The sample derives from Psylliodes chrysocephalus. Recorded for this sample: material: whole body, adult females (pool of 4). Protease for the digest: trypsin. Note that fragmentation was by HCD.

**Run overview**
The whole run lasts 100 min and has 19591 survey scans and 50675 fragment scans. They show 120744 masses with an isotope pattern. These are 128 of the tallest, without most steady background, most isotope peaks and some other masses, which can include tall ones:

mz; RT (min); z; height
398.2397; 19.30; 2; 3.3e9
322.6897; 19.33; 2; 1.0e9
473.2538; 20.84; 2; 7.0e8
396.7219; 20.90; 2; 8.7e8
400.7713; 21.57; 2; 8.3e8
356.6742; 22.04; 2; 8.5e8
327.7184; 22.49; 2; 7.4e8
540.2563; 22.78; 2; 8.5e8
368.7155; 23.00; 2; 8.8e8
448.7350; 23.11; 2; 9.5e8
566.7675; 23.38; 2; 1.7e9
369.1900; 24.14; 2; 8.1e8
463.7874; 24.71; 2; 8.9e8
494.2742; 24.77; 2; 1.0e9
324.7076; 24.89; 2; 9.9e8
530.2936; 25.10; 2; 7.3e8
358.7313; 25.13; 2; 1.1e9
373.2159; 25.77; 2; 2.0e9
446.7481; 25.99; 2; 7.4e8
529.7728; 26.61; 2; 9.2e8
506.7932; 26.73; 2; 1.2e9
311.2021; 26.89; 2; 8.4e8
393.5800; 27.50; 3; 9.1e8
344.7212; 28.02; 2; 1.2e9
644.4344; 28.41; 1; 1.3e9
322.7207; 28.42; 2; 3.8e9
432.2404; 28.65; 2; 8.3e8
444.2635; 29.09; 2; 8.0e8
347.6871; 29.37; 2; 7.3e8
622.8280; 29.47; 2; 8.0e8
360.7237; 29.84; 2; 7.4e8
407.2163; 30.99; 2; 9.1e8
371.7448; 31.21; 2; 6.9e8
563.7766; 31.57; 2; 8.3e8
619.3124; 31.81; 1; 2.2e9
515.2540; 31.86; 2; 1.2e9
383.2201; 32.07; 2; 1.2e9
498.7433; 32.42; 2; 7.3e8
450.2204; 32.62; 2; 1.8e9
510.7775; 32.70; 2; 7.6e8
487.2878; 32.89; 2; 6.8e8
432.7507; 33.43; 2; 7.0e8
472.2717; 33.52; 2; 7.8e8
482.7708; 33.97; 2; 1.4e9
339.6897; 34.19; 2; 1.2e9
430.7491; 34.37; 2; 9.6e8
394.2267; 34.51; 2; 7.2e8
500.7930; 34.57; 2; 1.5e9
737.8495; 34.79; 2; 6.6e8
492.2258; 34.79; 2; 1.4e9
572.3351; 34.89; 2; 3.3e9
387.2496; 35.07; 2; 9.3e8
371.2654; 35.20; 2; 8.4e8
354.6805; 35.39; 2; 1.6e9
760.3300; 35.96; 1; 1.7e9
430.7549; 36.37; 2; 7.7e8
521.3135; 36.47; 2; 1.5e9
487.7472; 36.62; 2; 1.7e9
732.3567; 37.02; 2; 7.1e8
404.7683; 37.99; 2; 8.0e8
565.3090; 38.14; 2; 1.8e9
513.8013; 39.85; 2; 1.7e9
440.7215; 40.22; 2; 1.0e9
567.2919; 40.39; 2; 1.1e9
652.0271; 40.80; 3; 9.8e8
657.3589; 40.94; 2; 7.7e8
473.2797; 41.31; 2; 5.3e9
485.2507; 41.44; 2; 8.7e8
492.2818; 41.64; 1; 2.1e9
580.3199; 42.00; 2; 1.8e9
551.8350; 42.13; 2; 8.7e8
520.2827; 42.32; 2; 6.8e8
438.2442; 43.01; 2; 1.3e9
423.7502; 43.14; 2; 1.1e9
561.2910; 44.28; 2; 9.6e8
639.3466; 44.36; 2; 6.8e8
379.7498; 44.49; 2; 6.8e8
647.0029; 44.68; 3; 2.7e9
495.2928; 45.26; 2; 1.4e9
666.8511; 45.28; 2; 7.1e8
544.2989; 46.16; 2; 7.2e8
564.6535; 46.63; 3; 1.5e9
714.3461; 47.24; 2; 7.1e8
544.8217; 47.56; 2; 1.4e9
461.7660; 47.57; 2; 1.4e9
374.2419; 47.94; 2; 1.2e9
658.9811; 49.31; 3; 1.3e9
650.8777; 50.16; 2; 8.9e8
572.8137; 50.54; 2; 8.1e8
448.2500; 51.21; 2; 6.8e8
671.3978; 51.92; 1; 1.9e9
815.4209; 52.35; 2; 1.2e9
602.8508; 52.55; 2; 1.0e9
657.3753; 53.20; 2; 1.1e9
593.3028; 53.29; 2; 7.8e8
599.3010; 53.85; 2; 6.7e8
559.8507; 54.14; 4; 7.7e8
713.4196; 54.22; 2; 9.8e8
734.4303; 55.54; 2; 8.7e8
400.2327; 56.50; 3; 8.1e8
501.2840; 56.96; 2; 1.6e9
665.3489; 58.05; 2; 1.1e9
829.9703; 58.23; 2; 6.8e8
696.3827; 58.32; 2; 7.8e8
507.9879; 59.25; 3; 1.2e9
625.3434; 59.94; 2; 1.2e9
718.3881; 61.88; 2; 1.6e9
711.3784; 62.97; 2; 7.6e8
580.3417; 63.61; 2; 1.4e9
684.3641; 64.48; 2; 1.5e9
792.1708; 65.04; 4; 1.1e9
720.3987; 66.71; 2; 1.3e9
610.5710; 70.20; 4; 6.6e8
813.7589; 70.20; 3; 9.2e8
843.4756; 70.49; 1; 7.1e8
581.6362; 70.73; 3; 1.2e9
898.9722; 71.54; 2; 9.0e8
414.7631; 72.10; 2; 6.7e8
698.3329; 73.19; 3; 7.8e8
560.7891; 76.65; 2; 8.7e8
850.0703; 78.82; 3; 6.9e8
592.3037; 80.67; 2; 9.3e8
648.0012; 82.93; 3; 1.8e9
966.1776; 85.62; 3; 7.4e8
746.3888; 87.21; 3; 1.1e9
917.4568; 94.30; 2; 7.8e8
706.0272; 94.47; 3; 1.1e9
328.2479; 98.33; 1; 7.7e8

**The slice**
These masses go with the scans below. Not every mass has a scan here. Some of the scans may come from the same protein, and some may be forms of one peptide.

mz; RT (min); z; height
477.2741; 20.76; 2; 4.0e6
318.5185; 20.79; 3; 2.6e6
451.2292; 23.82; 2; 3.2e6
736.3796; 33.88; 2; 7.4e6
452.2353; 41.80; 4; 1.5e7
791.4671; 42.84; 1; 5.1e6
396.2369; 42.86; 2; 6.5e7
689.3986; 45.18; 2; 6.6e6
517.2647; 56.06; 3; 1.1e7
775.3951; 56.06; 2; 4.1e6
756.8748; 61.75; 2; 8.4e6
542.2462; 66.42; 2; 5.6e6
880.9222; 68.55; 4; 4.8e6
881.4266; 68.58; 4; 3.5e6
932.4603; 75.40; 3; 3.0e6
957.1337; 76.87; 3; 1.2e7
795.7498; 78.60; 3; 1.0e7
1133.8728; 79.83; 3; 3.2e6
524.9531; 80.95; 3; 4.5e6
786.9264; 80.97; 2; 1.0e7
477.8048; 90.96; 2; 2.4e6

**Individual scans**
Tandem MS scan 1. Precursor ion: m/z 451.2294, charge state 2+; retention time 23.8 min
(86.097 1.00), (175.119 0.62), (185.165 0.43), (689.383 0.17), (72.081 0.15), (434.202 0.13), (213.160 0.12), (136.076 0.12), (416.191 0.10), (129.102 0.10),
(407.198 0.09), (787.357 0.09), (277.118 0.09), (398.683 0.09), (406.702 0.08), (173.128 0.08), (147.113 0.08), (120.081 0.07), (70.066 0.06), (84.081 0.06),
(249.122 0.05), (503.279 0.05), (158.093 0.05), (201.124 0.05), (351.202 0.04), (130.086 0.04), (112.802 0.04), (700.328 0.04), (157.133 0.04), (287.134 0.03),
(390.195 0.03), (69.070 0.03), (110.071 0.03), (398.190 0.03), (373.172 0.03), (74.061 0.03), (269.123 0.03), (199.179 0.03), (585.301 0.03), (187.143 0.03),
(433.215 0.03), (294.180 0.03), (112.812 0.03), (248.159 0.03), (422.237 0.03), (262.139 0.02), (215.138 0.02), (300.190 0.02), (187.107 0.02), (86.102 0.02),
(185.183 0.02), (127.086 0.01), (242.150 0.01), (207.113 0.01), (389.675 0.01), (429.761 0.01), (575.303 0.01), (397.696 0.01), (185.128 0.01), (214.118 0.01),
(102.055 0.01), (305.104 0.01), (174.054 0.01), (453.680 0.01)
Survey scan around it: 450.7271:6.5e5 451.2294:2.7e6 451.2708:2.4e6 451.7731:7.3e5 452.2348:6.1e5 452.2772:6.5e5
Possible identities:
- ISDYAGFK as its M+1 isotope: 98%
Protein: NAD-dependent protein deacylase (PSYICH_LOCUS4570, A0A9P0GAR4)
Peak identities: 84.081 -> immonium K-NH3, 86.097 -> immonium L/I, 120.081 -> immonium F, 129.102 -> y1-H2O, 130.086 -> y1-NH3, 136.076 -> immonium Y, 147.113 -> y1, 173.128 -> a2, 201.124 -> b2, 294.180 -> y2, 351.202 -> y3, 422.237 -> y4, 585.301 -> y5, 700.328 -> y6, 787.357 -> y7

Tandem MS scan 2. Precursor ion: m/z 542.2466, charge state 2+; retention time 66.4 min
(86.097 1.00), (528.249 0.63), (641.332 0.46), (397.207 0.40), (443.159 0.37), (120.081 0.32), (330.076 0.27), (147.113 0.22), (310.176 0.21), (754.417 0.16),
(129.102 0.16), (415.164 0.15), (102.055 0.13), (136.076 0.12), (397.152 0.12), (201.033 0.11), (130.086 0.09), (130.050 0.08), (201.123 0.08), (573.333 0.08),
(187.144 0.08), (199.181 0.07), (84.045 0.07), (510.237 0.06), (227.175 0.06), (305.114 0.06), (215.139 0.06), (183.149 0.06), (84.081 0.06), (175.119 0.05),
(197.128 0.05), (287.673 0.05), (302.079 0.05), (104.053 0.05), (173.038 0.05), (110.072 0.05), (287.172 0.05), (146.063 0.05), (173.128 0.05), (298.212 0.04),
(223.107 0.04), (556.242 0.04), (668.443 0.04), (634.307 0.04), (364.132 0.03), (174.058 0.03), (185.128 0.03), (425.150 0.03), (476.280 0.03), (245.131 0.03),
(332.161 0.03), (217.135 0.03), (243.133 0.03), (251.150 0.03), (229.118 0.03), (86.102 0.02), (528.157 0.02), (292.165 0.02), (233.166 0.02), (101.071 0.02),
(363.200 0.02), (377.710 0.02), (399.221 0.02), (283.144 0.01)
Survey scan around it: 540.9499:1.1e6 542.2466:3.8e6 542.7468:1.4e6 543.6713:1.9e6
Possible identities:
- C[Pyro-carbamidomethyl]GELLMSYK: 75%
Protein: Cytosolic purine 5'-nucleotidase (PSYICH_LOCUS2257, A0A9P0CLU3), if the peptide is right
Peak identities: 84.045 -> immonium E-H2O, 84.081 -> immonium K-NH3, 86.097 -> immonium L/I, 102.055 -> immonium E, 104.053 -> immonium M, 129.102 -> y1-H2O, 130.086 -> y1-NH3, 136.076 -> immonium Y, 147.113 -> y1, 173.038 -> a2, 199.181 -> LL-CO internal, 201.033 -> b2, 215.139 -> EL-CO internal, 217.135 -> LM-CO internal, 227.175 -> LL internal, 243.133 -> EL internal, 245.131 -> LM internal, 292.165 -> y2-H2O, 302.079 -> a3, 310.176 -> y2, 330.076 -> b3, 332.161 -> LMS internal, 377.710 -> y6++, 397.207 -> y3, 415.164 -> a4, 425.150 -> b4-H2O, 443.159 -> b4, 510.237 -> y4-H2O, 528.249 -> y4, 556.242 -> b5, 641.332 -> y5, 754.417 -> y6

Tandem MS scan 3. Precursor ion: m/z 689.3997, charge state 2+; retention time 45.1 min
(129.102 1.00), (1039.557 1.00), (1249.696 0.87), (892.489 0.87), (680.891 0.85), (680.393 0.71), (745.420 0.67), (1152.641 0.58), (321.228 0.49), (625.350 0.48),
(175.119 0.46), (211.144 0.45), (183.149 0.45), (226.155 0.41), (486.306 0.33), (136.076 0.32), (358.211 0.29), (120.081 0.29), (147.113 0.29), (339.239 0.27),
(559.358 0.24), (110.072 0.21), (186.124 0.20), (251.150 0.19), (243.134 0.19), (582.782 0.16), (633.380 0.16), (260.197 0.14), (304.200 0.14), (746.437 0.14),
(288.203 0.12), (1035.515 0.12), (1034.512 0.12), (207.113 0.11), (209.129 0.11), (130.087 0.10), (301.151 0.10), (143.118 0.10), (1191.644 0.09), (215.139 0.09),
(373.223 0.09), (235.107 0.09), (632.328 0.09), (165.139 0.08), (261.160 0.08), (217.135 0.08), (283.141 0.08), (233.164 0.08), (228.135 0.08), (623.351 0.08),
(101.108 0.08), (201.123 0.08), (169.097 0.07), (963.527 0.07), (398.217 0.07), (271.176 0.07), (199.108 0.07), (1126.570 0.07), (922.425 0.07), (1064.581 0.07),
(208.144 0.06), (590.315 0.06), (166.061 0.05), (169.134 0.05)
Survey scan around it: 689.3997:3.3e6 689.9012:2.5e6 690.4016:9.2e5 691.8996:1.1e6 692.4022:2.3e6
Possible identities:
- KPLFFGEGTILR: 99%
Protein: Cytosolic purine 5'-nucleotidase (PSYICH_LOCUS2257, A0A9P0CLU3)
Peak identities: 101.108 -> a1, 120.081 -> immonium F, 175.119 -> y1, 183.149 -> PL-CO internal, 208.144 -> b2-H2O, 209.129 -> b2-NH3, 211.144 -> PL internal, 215.139 -> TI internal, 226.155 -> b2, 233.164 -> LF-CO internal, 261.160 -> LF internal, 271.176 -> y2-NH3, 288.203 -> y2, 321.228 -> b3-H2O, 339.239 -> b3, 358.211 -> PLF internal, 486.306 -> b4, 559.358 -> y5, 625.350 -> y11++, 633.380 -> b5, 680.393 -> prec-H2O++, 680.891 -> prec-NH3++, 745.420 -> y7, 892.489 -> y8, 1039.557 -> y9, 1152.641 -> y10, 1249.696 -> y11

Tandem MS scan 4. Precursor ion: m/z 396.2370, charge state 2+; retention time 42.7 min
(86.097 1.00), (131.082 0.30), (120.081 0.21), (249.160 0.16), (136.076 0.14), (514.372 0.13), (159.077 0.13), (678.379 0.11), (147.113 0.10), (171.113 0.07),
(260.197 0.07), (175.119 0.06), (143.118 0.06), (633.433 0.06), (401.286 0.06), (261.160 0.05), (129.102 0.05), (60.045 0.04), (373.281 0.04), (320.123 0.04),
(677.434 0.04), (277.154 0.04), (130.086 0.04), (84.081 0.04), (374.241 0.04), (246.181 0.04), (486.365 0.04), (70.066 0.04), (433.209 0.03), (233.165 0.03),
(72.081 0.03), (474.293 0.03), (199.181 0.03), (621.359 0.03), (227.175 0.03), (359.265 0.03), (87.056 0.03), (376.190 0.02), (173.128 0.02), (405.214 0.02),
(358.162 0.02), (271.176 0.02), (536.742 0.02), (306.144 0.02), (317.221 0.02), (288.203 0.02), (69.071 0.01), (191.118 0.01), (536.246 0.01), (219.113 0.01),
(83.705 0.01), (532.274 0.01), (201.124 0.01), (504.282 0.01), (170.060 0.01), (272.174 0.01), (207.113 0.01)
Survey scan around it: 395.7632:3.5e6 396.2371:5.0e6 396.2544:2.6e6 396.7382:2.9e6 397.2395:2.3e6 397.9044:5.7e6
Possible identities:
- LGFDLVK: 99%
Protein: Cytosolic purine 5'-nucleotidase (PSYICH_LOCUS2257, A0A9P0CLU3)
Peak identities: 72.081 -> immonium V, 84.081 -> immonium K-NH3, 86.097 -> immonium L/I, 120.081 -> immonium F, 129.102 -> y1-H2O, 130.086 -> y1-NH3, 143.118 -> a2, 147.113 -> y1, 171.113 -> b2, 246.181 -> y2, 320.123 -> GFD internal, 359.265 -> y3, 405.214 -> a4, 433.209 -> b4, 474.293 -> y4, 621.359 -> y5, 678.379 -> y6
Looks chimeric with: SAFLILK [z=2] - 159.077 -> b2, 260.197 -> y2, 306.144 -> b3, 373.281 -> y3, 486.365 -> y4, 633.433 -> y5

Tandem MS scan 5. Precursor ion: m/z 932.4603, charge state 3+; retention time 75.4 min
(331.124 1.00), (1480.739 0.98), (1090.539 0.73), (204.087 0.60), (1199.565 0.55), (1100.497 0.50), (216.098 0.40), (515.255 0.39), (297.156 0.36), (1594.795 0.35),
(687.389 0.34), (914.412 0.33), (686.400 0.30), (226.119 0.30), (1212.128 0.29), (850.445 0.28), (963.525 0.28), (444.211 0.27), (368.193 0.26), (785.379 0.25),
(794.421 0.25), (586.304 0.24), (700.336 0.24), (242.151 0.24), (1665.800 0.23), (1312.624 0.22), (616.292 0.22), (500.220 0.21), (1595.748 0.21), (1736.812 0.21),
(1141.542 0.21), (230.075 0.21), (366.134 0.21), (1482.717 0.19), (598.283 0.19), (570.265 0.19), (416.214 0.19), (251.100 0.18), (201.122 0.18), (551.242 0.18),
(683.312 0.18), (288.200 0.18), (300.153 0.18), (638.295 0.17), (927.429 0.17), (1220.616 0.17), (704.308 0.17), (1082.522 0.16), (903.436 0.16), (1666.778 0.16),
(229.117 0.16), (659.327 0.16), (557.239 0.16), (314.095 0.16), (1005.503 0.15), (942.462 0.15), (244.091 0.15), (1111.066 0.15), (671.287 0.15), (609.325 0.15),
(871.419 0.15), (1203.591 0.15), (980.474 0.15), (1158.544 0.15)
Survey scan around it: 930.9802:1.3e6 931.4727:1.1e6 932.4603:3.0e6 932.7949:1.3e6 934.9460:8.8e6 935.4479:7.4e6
Possible identities:
- SQDLATPQAFAANPAIVWEFYHYR: 99%
Protein: NAD-dependent protein deacylase (PSYICH_LOCUS4570, A0A9P0GAR4)
Peak identities: 201.122 -> DL-CO internal, 216.098 -> b2, 226.119 -> PQ internal, 229.117 -> DL internal, 244.091 -> QD internal, 297.156 -> PQA internal, 300.153 -> DLA internal, 314.095 -> b3-NH3, 331.124 -> b3, 416.214 -> a4, 444.211 -> b4, 515.255 -> b5, 598.283 -> b6-H2O, 616.292 -> b6, 638.295 -> y4, 785.379 -> y5, 914.412 -> y6, 942.462 -> y15++, 1090.539 -> y18++, 1100.497 -> y7, 1199.565 -> y8, 1312.624 -> y9, 1480.739 -> y11, 1594.795 -> y12, 1665.800 -> y13

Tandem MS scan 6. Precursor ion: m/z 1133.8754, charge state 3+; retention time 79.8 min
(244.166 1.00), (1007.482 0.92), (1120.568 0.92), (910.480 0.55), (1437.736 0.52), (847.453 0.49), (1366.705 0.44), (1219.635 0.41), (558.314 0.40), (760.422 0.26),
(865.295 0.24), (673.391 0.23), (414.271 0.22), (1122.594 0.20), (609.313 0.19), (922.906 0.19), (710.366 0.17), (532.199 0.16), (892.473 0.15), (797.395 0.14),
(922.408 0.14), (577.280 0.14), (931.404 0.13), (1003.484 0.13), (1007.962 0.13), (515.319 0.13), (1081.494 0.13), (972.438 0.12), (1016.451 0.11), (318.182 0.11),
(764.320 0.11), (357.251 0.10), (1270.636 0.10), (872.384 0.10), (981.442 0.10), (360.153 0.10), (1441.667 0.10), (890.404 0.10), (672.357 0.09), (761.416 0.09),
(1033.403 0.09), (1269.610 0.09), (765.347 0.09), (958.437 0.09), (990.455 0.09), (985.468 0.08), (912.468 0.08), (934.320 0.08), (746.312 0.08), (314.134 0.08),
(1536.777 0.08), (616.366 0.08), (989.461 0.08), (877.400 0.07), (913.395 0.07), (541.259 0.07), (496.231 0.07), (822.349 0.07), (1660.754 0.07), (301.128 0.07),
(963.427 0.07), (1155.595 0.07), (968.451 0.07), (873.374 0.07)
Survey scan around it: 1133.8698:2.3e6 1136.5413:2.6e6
Possible identities:
- TVTPHNFLPFDGDSMDSVAFVLC[Carbamidomethyl]SSGTTGLPK as its M+2 isotope: 99%
Protein: Luciferin 4-monooxygenase (PSYICH_LOCUS13483, A0A9P0D2T8)
Peak identities: 244.166 -> y2, 318.182 -> VAF internal, 357.251 -> y3, 360.153 -> PFD internal, 414.271 -> y4, 496.231 -> PHNF internal, 515.319 -> y5, 609.313 -> PHNFL internal, 616.366 -> y6, 673.391 -> y7, 710.366 -> y14-H2O++, 760.422 -> y8, 797.395 -> b7, 847.453 -> y9, 892.473 -> b8-H2O, 910.480 -> b8, 922.408 -> b17-H2O++, 922.906 -> b17-H2O++ isotope, 931.404 -> b17++, 990.455 -> y10-NH3, 1007.482 -> y10, 1016.451 -> b19++, 1120.568 -> y11, 1219.635 -> y12, 1366.705 -> y13, 1437.736 -> y14, 1441.667 -> b13

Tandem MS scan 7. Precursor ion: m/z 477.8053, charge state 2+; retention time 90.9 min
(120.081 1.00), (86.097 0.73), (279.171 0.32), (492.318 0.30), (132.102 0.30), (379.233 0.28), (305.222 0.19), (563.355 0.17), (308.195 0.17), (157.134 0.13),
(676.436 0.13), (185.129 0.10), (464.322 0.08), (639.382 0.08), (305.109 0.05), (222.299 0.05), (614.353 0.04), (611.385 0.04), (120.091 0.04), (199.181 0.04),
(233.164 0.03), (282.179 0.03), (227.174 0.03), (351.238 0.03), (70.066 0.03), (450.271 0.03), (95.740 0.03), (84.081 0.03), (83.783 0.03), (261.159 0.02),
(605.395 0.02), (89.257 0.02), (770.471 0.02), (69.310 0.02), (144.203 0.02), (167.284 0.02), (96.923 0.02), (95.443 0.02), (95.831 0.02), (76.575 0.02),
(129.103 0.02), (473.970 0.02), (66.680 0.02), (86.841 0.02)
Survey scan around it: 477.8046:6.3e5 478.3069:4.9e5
Possible identities:
- LAPPLAIFL: 50%
- LAPPIAIFL: 50%
I/L variants: identical fragment masses.
Protein: Luciferin 4-monooxygenase (PSYICH_LOCUS13483, A0A9P0D2T8)
Peak identities for the leading candidate: 70.066 -> immonium P, 86.097 -> immonium L/I, 120.081 -> immonium F, 132.102 -> y1, 157.134 -> a2, 185.129 -> b2, 261.159 -> y2-H2O, 279.171 -> y2, 282.179 -> b3, 308.195 -> PPL internal, 351.238 -> a4, 379.233 -> b4, 464.322 -> a5, 492.318 -> b5, 563.355 -> b6, 639.382 -> PPLAIF internal, 676.436 -> b7

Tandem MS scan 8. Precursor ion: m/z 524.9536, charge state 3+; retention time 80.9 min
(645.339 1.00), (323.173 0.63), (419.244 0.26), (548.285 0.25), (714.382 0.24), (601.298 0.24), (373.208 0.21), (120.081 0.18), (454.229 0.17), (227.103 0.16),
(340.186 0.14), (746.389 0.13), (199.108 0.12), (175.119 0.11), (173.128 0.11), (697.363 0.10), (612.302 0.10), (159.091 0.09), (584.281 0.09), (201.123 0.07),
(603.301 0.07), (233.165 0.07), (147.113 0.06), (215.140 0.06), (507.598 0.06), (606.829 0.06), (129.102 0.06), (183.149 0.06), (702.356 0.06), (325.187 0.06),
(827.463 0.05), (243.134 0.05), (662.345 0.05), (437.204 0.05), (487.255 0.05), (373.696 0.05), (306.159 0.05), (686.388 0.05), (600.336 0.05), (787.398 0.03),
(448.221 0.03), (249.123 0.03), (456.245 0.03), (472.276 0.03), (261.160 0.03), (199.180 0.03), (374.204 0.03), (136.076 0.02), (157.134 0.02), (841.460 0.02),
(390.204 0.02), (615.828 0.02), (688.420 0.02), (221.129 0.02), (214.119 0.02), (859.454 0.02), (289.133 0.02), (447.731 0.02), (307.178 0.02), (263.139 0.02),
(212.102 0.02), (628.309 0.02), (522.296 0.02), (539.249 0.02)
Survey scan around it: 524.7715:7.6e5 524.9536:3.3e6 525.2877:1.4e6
Possible identities:
- NPLEFLLTPEIMR: 99%
Protein: Cytosolic purine 5'-nucleotidase (PSYICH_LOCUS2257, A0A9P0CLU3)
Peak identities: 120.081 -> immonium F, 175.119 -> y1, 199.108 -> TP internal, 212.102 -> b2, 215.140 -> LT internal, 227.103 -> PE internal, 233.165 -> FL-CO internal, 243.134 -> LE internal, 261.160 -> FL internal, 289.133 -> y2-NH3, 306.159 -> y2, 307.178 -> b3-H2O, 323.173 -> y5++, 325.187 -> b3, 340.186 -> PLE internal, 373.696 -> y6++, 390.204 -> LEF internal, 419.244 -> y3, 437.204 -> b4-NH3, 454.229 -> b4, 487.255 -> PLEF internal, 548.285 -> y4, 600.336 -> PLEFL internal, 601.298 -> b5, 615.828 -> y10-H2O++, 628.309 -> y5-NH3, 645.339 -> y5, 686.388 -> a6, 714.382 -> b6, 746.389 -> y6, 827.463 -> b7, 841.460 -> y7-H2O

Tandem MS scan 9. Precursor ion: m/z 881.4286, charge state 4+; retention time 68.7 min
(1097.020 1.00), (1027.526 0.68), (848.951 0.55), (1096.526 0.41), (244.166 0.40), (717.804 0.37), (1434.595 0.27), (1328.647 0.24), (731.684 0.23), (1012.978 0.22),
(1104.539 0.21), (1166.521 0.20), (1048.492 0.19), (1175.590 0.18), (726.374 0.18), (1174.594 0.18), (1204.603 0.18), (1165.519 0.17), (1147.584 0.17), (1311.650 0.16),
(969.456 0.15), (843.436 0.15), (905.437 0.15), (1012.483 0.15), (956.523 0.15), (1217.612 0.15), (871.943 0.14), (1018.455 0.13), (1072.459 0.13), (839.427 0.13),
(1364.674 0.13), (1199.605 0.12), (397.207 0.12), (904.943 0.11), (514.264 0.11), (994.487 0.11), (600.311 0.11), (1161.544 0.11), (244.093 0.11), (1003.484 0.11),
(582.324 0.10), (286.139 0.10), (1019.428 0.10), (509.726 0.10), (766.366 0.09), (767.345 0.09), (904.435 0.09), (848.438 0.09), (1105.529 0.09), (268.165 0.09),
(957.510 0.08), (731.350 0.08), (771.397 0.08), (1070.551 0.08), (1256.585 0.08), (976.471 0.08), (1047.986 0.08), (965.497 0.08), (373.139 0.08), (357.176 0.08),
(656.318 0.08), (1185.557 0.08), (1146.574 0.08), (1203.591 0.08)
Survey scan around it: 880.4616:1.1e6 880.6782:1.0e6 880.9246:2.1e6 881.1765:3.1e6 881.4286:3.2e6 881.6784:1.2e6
Possible identities:
- GKPVAEFNLNEEPASEMFAFHFPGPC[Carbamidomethyl]GTTLPK as its M+3 isotope: 90%
Protein: NAD-dependent protein deacylase (PSYICH_LOCUS4570, A0A9P0GAR4)
Peak identities: 244.166 -> y2, 268.165 -> PVA internal, 357.176 -> LNE internal, 397.207 -> PVAE internal, 514.264 -> y10++, 582.324 -> b6, 600.311 -> b11++, 731.350 -> y20+++, 731.684 -> y20+++ isotope, 843.436 -> b8, 904.435 -> y16++, 904.943 -> y16++ isotope, 905.437 -> y16++ 2nd isotope, 956.523 -> b9, 1012.483 -> y18++, 1012.978 -> y18++ isotope, 1027.526 -> y10, 1047.986 -> y19++, 1048.492 -> y19++ isotope, 1070.551 -> b10, 1096.526 -> y20++, 1097.020 -> y20++ isotope, 1174.594 -> y11, 1175.590 -> y11 isotope, 1199.605 -> b11, 1311.650 -> y12, 1328.647 -> b12

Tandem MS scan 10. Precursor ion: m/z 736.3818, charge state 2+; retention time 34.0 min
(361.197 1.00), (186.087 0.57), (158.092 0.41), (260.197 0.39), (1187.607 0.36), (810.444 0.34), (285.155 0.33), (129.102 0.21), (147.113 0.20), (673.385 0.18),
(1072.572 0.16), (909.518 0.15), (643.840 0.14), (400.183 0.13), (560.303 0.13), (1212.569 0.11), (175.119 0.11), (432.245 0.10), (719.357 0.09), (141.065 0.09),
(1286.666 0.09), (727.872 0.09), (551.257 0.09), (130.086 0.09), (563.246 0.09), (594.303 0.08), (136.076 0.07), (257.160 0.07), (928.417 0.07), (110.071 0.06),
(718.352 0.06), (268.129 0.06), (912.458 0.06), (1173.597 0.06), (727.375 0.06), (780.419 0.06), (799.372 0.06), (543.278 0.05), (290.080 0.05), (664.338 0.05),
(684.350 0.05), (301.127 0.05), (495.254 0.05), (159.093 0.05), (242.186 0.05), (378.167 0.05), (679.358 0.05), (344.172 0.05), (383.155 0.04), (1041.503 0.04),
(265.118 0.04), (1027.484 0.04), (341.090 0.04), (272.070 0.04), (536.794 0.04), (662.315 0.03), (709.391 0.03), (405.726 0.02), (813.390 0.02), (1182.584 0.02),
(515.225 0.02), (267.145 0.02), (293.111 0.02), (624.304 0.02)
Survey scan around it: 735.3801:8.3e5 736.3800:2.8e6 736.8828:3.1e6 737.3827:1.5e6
Possible identities:
- NAVDYVHLQGDLK: 99%
Protein: Cytosolic purine 5'-nucleotidase (PSYICH_LOCUS2257, A0A9P0CLU3)
Peak identities: 110.071 -> immonium H, 129.102 -> y1-H2O, 130.086 -> y1-NH3, 136.076 -> immonium Y, 147.113 -> y1, 158.092 -> a2, 186.087 -> b2, 242.186 -> y2-H2O, 257.160 -> a3, 260.197 -> y2, 267.145 -> b3-H2O, 268.129 -> b3-NH3, 285.155 -> b3, 378.167 -> VDY internal, 383.155 -> b4-NH3, 400.183 -> b4, 405.726 -> y7++, 432.245 -> y4, 515.225 -> DYVH internal, 536.794 -> y9++, 543.278 -> y5-NH3, 560.303 -> y5, 563.246 -> b5, 594.303 -> y10++, 643.840 -> y11++, 662.315 -> b6, 673.385 -> y6, 679.358 -> y12++, 727.375 -> prec-H2O++, 727.872 -> prec-NH3++, 799.372 -> b7, 810.444 -> y7, 909.518 -> y8, 912.458 -> b8, 1072.572 -> y9, 1187.607 -> y10, 1212.569 -> b11, 1286.666 -> y11

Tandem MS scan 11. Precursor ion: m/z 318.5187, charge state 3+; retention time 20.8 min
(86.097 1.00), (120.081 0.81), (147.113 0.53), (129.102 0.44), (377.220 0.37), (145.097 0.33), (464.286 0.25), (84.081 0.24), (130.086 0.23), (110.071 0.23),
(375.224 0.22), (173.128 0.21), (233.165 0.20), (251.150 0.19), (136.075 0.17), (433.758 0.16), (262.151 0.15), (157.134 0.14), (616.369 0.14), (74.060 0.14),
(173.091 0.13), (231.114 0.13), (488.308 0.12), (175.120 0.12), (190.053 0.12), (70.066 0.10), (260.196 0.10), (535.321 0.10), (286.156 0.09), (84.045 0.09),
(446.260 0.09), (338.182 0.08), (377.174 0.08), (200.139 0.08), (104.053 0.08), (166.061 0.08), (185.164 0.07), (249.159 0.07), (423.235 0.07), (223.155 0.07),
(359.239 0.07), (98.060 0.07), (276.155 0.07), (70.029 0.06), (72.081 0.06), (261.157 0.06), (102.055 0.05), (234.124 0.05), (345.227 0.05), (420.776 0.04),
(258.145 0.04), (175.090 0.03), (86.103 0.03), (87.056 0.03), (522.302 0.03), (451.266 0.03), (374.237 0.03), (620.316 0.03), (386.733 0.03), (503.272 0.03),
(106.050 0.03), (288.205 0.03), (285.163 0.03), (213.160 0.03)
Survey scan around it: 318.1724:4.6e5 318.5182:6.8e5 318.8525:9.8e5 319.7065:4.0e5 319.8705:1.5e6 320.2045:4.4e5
Possible identities:
- SLHLENIK: 99%
Protein: Cytosolic purine 5'-nucleotidase (PSYICH_LOCUS2257, A0A9P0CLU3)
Peak identities: 74.060 -> y1++, 84.045 -> immonium E-H2O, 84.081 -> immonium K-NH3, 86.097 -> immonium L/I, 87.056 -> immonium N, 102.055 -> immonium E, 110.071 -> immonium H, 129.102 -> y1-H2O, 130.086 -> y1-NH3, 147.113 -> y1, 173.128 -> a2, 260.196 -> y2, 338.182 -> b3, 374.237 -> y3, 377.220 -> y6++, 433.758 -> y7++, 451.266 -> b4, 616.369 -> y5

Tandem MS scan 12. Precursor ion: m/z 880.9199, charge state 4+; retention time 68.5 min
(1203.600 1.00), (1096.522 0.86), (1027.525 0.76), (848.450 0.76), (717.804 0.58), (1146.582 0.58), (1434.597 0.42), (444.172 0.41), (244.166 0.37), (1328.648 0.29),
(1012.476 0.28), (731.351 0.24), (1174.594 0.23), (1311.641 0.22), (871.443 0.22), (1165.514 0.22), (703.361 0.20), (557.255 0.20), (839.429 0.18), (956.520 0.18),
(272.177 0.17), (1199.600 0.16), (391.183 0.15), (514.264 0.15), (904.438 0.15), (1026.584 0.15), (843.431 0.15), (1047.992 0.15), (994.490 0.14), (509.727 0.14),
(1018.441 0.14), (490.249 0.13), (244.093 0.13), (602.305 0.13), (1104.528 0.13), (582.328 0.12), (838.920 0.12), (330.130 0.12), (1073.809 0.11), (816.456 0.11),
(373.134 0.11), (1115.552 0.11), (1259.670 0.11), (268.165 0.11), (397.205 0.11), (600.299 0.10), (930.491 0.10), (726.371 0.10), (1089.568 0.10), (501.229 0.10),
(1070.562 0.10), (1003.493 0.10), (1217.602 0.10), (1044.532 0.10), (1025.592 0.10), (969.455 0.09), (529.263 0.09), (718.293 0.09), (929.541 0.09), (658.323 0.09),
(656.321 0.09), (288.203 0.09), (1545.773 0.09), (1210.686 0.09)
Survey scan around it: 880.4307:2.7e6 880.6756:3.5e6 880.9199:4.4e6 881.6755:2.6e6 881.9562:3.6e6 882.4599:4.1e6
Possible identities:
- GKPVAEFNLNEEPASEMFAFHFPGPC[Carbamidomethyl]GTTLPK as its M+1 isotope: 90%
Protein: NAD-dependent protein deacylase (PSYICH_LOCUS4570, A0A9P0GAR4)
Peak identities: 244.166 -> y2, 268.165 -> PVA internal, 373.134 -> NEE internal, 397.205 -> PVAE internal, 514.264 -> y10++, 582.328 -> b6, 600.299 -> b11++, 656.321 -> y12++, 658.323 -> PVAEFN internal, 731.351 -> y20+++, 838.920 -> y15++, 839.429 -> y15++ isotope, 843.431 -> b8, 904.438 -> y16++, 956.520 -> b9, 1012.476 -> y18++, 1027.525 -> y10, 1047.992 -> y19++, 1070.562 -> b10, 1096.522 -> y20++, 1174.594 -> y11, 1199.600 -> b11, 1311.641 -> y12, 1328.648 -> b12

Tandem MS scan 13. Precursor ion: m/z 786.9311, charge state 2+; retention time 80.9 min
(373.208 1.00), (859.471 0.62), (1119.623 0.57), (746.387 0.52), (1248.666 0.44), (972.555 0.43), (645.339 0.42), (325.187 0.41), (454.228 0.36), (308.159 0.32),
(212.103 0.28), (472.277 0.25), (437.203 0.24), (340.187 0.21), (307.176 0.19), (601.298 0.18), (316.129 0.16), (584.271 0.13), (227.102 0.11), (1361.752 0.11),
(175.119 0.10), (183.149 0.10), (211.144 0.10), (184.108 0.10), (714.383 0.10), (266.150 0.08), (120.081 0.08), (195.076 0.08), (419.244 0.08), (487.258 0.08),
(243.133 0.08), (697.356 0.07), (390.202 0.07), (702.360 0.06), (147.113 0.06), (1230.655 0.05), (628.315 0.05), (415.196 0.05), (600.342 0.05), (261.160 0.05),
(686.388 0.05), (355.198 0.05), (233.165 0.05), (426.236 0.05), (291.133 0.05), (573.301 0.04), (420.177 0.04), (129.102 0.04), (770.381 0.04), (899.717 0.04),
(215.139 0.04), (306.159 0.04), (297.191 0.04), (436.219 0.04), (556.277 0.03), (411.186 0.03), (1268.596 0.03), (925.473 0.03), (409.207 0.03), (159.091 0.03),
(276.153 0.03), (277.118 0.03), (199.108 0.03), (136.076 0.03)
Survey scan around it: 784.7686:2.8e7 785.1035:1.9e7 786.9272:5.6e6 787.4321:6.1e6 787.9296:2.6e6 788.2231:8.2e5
Same neutral mass as scan 8, in a different charge state and at about the same time. Recurring here: scan 8's b4, b5, b6, y1, y2, y3, y5 and y6.
Possible identities:
- NPLEFLLTPEIMR: 90%
Protein: Cytosolic purine 5'-nucleotidase (PSYICH_LOCUS2257, A0A9P0CLU3)
Peak identities: 120.081 -> immonium F, 175.119 -> y1, 183.149 -> PL-CO internal, 184.108 -> a2, 195.076 -> b2-NH3, 199.108 -> TP internal, 211.144 -> PL internal, 212.103 -> b2, 215.139 -> LT internal, 227.102 -> PE internal, 233.165 -> FL-CO internal, 243.133 -> LE internal, 261.160 -> FL internal, 277.118 -> EF internal, 297.191 -> a3, 306.159 -> y2, 307.176 -> b3-H2O, 308.159 -> b3-NH3, 325.187 -> b3, 340.187 -> PLE internal, 390.202 -> LEF internal, 419.244 -> y3, 426.236 -> a4, 436.219 -> b4-H2O, 437.203 -> b4-NH3, 454.228 -> b4, 487.258 -> PLEF internal, 573.301 -> a5, 584.271 -> b5-NH3, 600.342 -> PLEFL internal, 601.298 -> b5, 628.315 -> y5-NH3, 645.339 -> y5, 686.388 -> a6, 697.356 -> b6-NH3, 714.383 -> b6, 746.387 -> y6, 859.471 -> y7, 972.555 -> y8, 1119.623 -> y9, 1230.655 -> y10-H2O, 1248.666 -> y10, 1361.752 -> y11

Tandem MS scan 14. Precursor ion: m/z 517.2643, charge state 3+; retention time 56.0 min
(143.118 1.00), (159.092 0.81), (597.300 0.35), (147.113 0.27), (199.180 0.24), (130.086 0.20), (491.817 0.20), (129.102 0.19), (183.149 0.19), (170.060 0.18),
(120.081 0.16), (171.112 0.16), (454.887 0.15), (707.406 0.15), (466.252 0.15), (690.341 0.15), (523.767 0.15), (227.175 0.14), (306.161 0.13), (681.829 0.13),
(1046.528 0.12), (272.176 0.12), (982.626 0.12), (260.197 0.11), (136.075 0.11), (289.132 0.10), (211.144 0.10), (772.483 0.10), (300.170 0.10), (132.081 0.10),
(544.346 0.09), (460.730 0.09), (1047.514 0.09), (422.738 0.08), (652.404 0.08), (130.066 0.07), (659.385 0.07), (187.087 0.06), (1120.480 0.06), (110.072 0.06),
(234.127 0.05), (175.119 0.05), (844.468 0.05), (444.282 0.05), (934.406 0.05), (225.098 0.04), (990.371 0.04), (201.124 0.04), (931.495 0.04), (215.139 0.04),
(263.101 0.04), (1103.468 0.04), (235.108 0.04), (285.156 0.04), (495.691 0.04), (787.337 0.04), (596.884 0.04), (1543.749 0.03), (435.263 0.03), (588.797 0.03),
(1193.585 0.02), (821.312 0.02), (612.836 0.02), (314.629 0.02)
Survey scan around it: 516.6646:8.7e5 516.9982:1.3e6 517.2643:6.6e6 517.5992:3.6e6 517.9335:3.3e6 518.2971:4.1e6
Possible identities:
- GLWFDSHYGNLLK: 99%
Protein: Cytosolic purine 5'-nucleotidase (PSYICH_LOCUS2257, A0A9P0CLU3)
Peak identities: 110.072 -> immonium H, 120.081 -> immonium F, 129.102 -> y1-H2O, 130.086 -> y1-NH3, 136.075 -> immonium Y, 143.118 -> a2, 147.113 -> y1, 159.092 -> immonium W, 171.112 -> b2, 199.180 -> LL-CO internal, 225.098 -> SH internal, 227.175 -> LL internal, 235.108 -> FD-CO internal, 260.197 -> y2, 263.101 -> FD internal, 272.176 -> LW-CO internal, 285.156 -> GNL internal, 300.170 -> LW internal, 422.738 -> y7++, 466.252 -> y8++, 523.767 -> y9++, 544.346 -> y5, 597.300 -> y10++, 681.829 -> y11-NH3++, 690.341 -> y11++, 707.406 -> y6, 844.468 -> y7, 931.495 -> y8, 1046.528 -> y9, 1193.585 -> y10

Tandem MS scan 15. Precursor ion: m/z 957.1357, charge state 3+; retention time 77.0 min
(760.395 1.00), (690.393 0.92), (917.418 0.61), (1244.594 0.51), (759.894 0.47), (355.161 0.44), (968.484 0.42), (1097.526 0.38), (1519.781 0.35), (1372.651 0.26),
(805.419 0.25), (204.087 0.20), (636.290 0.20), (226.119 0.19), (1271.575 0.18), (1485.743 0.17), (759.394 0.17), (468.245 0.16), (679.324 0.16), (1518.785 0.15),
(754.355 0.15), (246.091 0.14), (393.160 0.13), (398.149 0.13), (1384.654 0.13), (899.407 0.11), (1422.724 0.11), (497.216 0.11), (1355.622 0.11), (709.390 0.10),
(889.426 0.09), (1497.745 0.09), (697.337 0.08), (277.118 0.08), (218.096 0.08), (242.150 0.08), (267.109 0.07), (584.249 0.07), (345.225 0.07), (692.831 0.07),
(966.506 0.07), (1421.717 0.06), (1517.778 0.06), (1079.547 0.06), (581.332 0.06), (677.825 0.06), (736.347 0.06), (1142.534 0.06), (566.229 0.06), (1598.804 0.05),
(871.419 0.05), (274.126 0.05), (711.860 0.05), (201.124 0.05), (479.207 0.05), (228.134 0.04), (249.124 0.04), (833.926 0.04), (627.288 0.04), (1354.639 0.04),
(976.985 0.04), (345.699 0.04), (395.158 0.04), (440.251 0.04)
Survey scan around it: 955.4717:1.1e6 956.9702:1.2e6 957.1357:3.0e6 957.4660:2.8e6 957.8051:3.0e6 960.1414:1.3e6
Possible identities:
- EHMVSIGYPQEILQFEYDPTFAVR: 99%
Protein: Cytosolic purine 5'-nucleotidase (PSYICH_LOCUS2257, A0A9P0CLU3)
Peak identities: 201.124 -> SI internal, 226.119 -> PQ internal, 242.150 -> LQ internal, 249.124 -> TF internal, 267.109 -> b2, 277.118 -> FE internal, 345.225 -> y3, 345.699 -> y6++, 355.161 -> PQE internal, 398.149 -> b3, 468.245 -> PQEI internal, 479.207 -> b4-H2O, 497.216 -> b4, 581.332 -> PQEIL internal, 584.249 -> b5, 627.288 -> b11-H2O++, 636.290 -> b11++, 677.825 -> y11-H2O++, 679.324 -> b6-H2O, 690.393 -> y6, 692.831 -> b12++, 697.337 -> b6, 709.390 -> PQEILQ internal, 736.347 -> b7-H2O, 754.355 -> b7, 805.419 -> y7, 889.426 -> a8, 899.407 -> b8-H2O, 917.418 -> b8, 968.484 -> y8, 976.985 -> y16++, 1097.526 -> y9, 1142.534 -> b10, 1244.594 -> y10, 1271.575 -> b11, 1354.639 -> y11-H2O, 1355.622 -> y11-NH3, 1372.651 -> y11, 1384.654 -> b12, 1485.743 -> y12, 1497.745 -> b13

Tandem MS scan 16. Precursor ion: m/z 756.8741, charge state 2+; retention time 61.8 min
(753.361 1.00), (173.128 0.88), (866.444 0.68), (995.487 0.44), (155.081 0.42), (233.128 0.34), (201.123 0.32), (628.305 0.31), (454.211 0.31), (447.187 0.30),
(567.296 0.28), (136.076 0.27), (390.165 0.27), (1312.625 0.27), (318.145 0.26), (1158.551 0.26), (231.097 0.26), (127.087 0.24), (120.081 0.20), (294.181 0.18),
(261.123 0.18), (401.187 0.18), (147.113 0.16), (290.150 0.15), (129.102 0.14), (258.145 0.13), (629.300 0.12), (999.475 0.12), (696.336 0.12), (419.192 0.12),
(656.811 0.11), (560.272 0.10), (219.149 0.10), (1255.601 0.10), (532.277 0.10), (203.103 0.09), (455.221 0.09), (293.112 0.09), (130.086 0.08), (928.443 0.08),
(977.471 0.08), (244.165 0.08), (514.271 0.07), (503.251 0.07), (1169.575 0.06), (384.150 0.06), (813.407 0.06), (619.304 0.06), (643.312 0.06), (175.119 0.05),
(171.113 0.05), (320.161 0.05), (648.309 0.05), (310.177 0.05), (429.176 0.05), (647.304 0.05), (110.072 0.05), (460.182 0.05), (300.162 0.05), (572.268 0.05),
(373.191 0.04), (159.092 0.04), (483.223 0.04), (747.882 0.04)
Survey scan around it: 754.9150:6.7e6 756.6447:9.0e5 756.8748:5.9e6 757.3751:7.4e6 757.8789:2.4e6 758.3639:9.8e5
Possible identities:
- SLGPYEIGELC[Carbamidomethyl]FK: 99%
Protein: Luciferin 4-monooxygenase (PSYICH_LOCUS13483, A0A9P0D2T8)
Peak identities: 120.081 -> immonium F, 127.087 -> GP-CO internal, 129.102 -> y1-H2O, 130.086 -> y1-NH3, 136.076 -> immonium Y, 147.113 -> y1, 155.081 -> GP internal, 171.113 -> LG internal, 173.128 -> a2, 201.123 -> b2, 233.128 -> PY-CO internal, 258.145 -> b3, 261.123 -> PY internal, 293.112 -> YE internal, 294.181 -> y2, 318.145 -> GPY internal, 390.165 -> PYE internal, 447.187 -> GPYE internal, 454.211 -> y3, 503.251 -> PYEI internal, 560.272 -> PYEIG internal, 567.296 -> y4, 619.304 -> y10-H2O++, 628.305 -> y10++, 647.304 -> b6, 648.309 -> y11-NH3++, 656.811 -> y11++, 696.336 -> y5, 753.361 -> y6, 866.444 -> y7, 928.443 -> b9-H2O, 977.471 -> y8-H2O, 995.487 -> y8, 1158.551 -> y9, 1255.601 -> y10, 1312.625 -> y11

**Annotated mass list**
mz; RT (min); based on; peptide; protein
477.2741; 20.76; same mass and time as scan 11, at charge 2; SLHLENIK; Cytosolic purine 5'-nucleotidase (A0A9P0CLU3)
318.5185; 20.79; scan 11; SLHLENIK; Cytosolic purine 5'-nucleotidase (A0A9P0CLU3)
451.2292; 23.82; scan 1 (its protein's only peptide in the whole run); ISDYAGFK as its M+1 isotope; NAD-dependent protein deacylase (A0A9P0GAR4) (rests on one peptide)
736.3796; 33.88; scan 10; NAVDYVHLQGDLK; Cytosolic purine 5'-nucleotidase (A0A9P0CLU3)
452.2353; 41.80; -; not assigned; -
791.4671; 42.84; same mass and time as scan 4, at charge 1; LGFDLVK; Cytosolic purine 5'-nucleotidase (A0A9P0CLU3)
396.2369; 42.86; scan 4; LGFDLVK; Cytosolic purine 5'-nucleotidase (A0A9P0CLU3)
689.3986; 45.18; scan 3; KPLFFGEGTILR; Cytosolic purine 5'-nucleotidase (A0A9P0CLU3)
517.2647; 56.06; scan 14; GLWFDSHYGNLLK; Cytosolic purine 5'-nucleotidase (A0A9P0CLU3)
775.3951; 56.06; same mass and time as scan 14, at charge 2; GLWFDSHYGNLLK; Cytosolic purine 5'-nucleotidase (A0A9P0CLU3)
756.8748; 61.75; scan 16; SLGPYEIGELC[Carbamidomethyl]FK; Luciferin 4-monooxygenase (A0A9P0D2T8)
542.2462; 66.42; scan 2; C[Pyro-carbamidomethyl]GELLMSYK (uncertain); Cytosolic purine 5'-nucleotidase (A0A9P0CLU3), if the peptide is right
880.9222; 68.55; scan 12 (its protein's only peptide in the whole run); GKPVAEFNLNEEPASEMFAFHFPGPC[Carbamidomethyl]GTTLPK as its M+1 isotope; NAD-dependent protein deacylase (A0A9P0GAR4) (rests on one peptide)
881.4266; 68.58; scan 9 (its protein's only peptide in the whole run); GKPVAEFNLNEEPASEMFAFHFPGPC[Carbamidomethyl]GTTLPK as its M+3 isotope; NAD-dependent protein deacylase (A0A9P0GAR4) (rests on one peptide)
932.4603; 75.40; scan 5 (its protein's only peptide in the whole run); SQDLATPQAFAANPAIVWEFYHYR; NAD-dependent protein deacylase (A0A9P0GAR4) (rests on one peptide)
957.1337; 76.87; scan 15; EHMVSIGYPQEILQFEYDPTFAVR; Cytosolic purine 5'-nucleotidase (A0A9P0CLU3)
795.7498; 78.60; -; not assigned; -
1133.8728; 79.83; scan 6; TVTPHNFLPFDGDSMDSVAFVLC[Carbamidomethyl]SSGTTGLPK as its M+2 isotope; Luciferin 4-monooxygenase (A0A9P0D2T8)
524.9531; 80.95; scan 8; NPLEFLLTPEIMR; Cytosolic purine 5'-nucleotidase (A0A9P0CLU3)
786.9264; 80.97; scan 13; NPLEFLLTPEIMR; Cytosolic purine 5'-nucleotidase (A0A9P0CLU3)
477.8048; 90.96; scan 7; LAPPLAIFL (I or L uncertain); Luciferin 4-monooxygenase (A0A9P0D2T8)

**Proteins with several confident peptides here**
- Scans 1, 5, 9 and 12: 3 peptides of NAD-dependent protein deacylase (PSYICH_LOCUS4570, A0A9P0GAR4). These scans cover residues 20-27, 65-88 and 252-283 of its 291 residues.
- Scans 3, 4, 8, 10, 11, 13, 14 and 15: 7 peptides of Cytosolic purine 5'-nucleotidase (PSYICH_LOCUS2257, A0A9P0CLU3). These scans cover residues 13-25, 78-85, 106-149, 240-252 and 330-341 of its 618 residues. Scan 2 may belong here too.
- Scans 6, 7 and 16: 3 peptides of Luciferin 4-monooxygenase (PSYICH_LOCUS13483, A0A9P0D2T8). These scans cover residues 175-206, 284-292 and 378-390 of its 547 residues.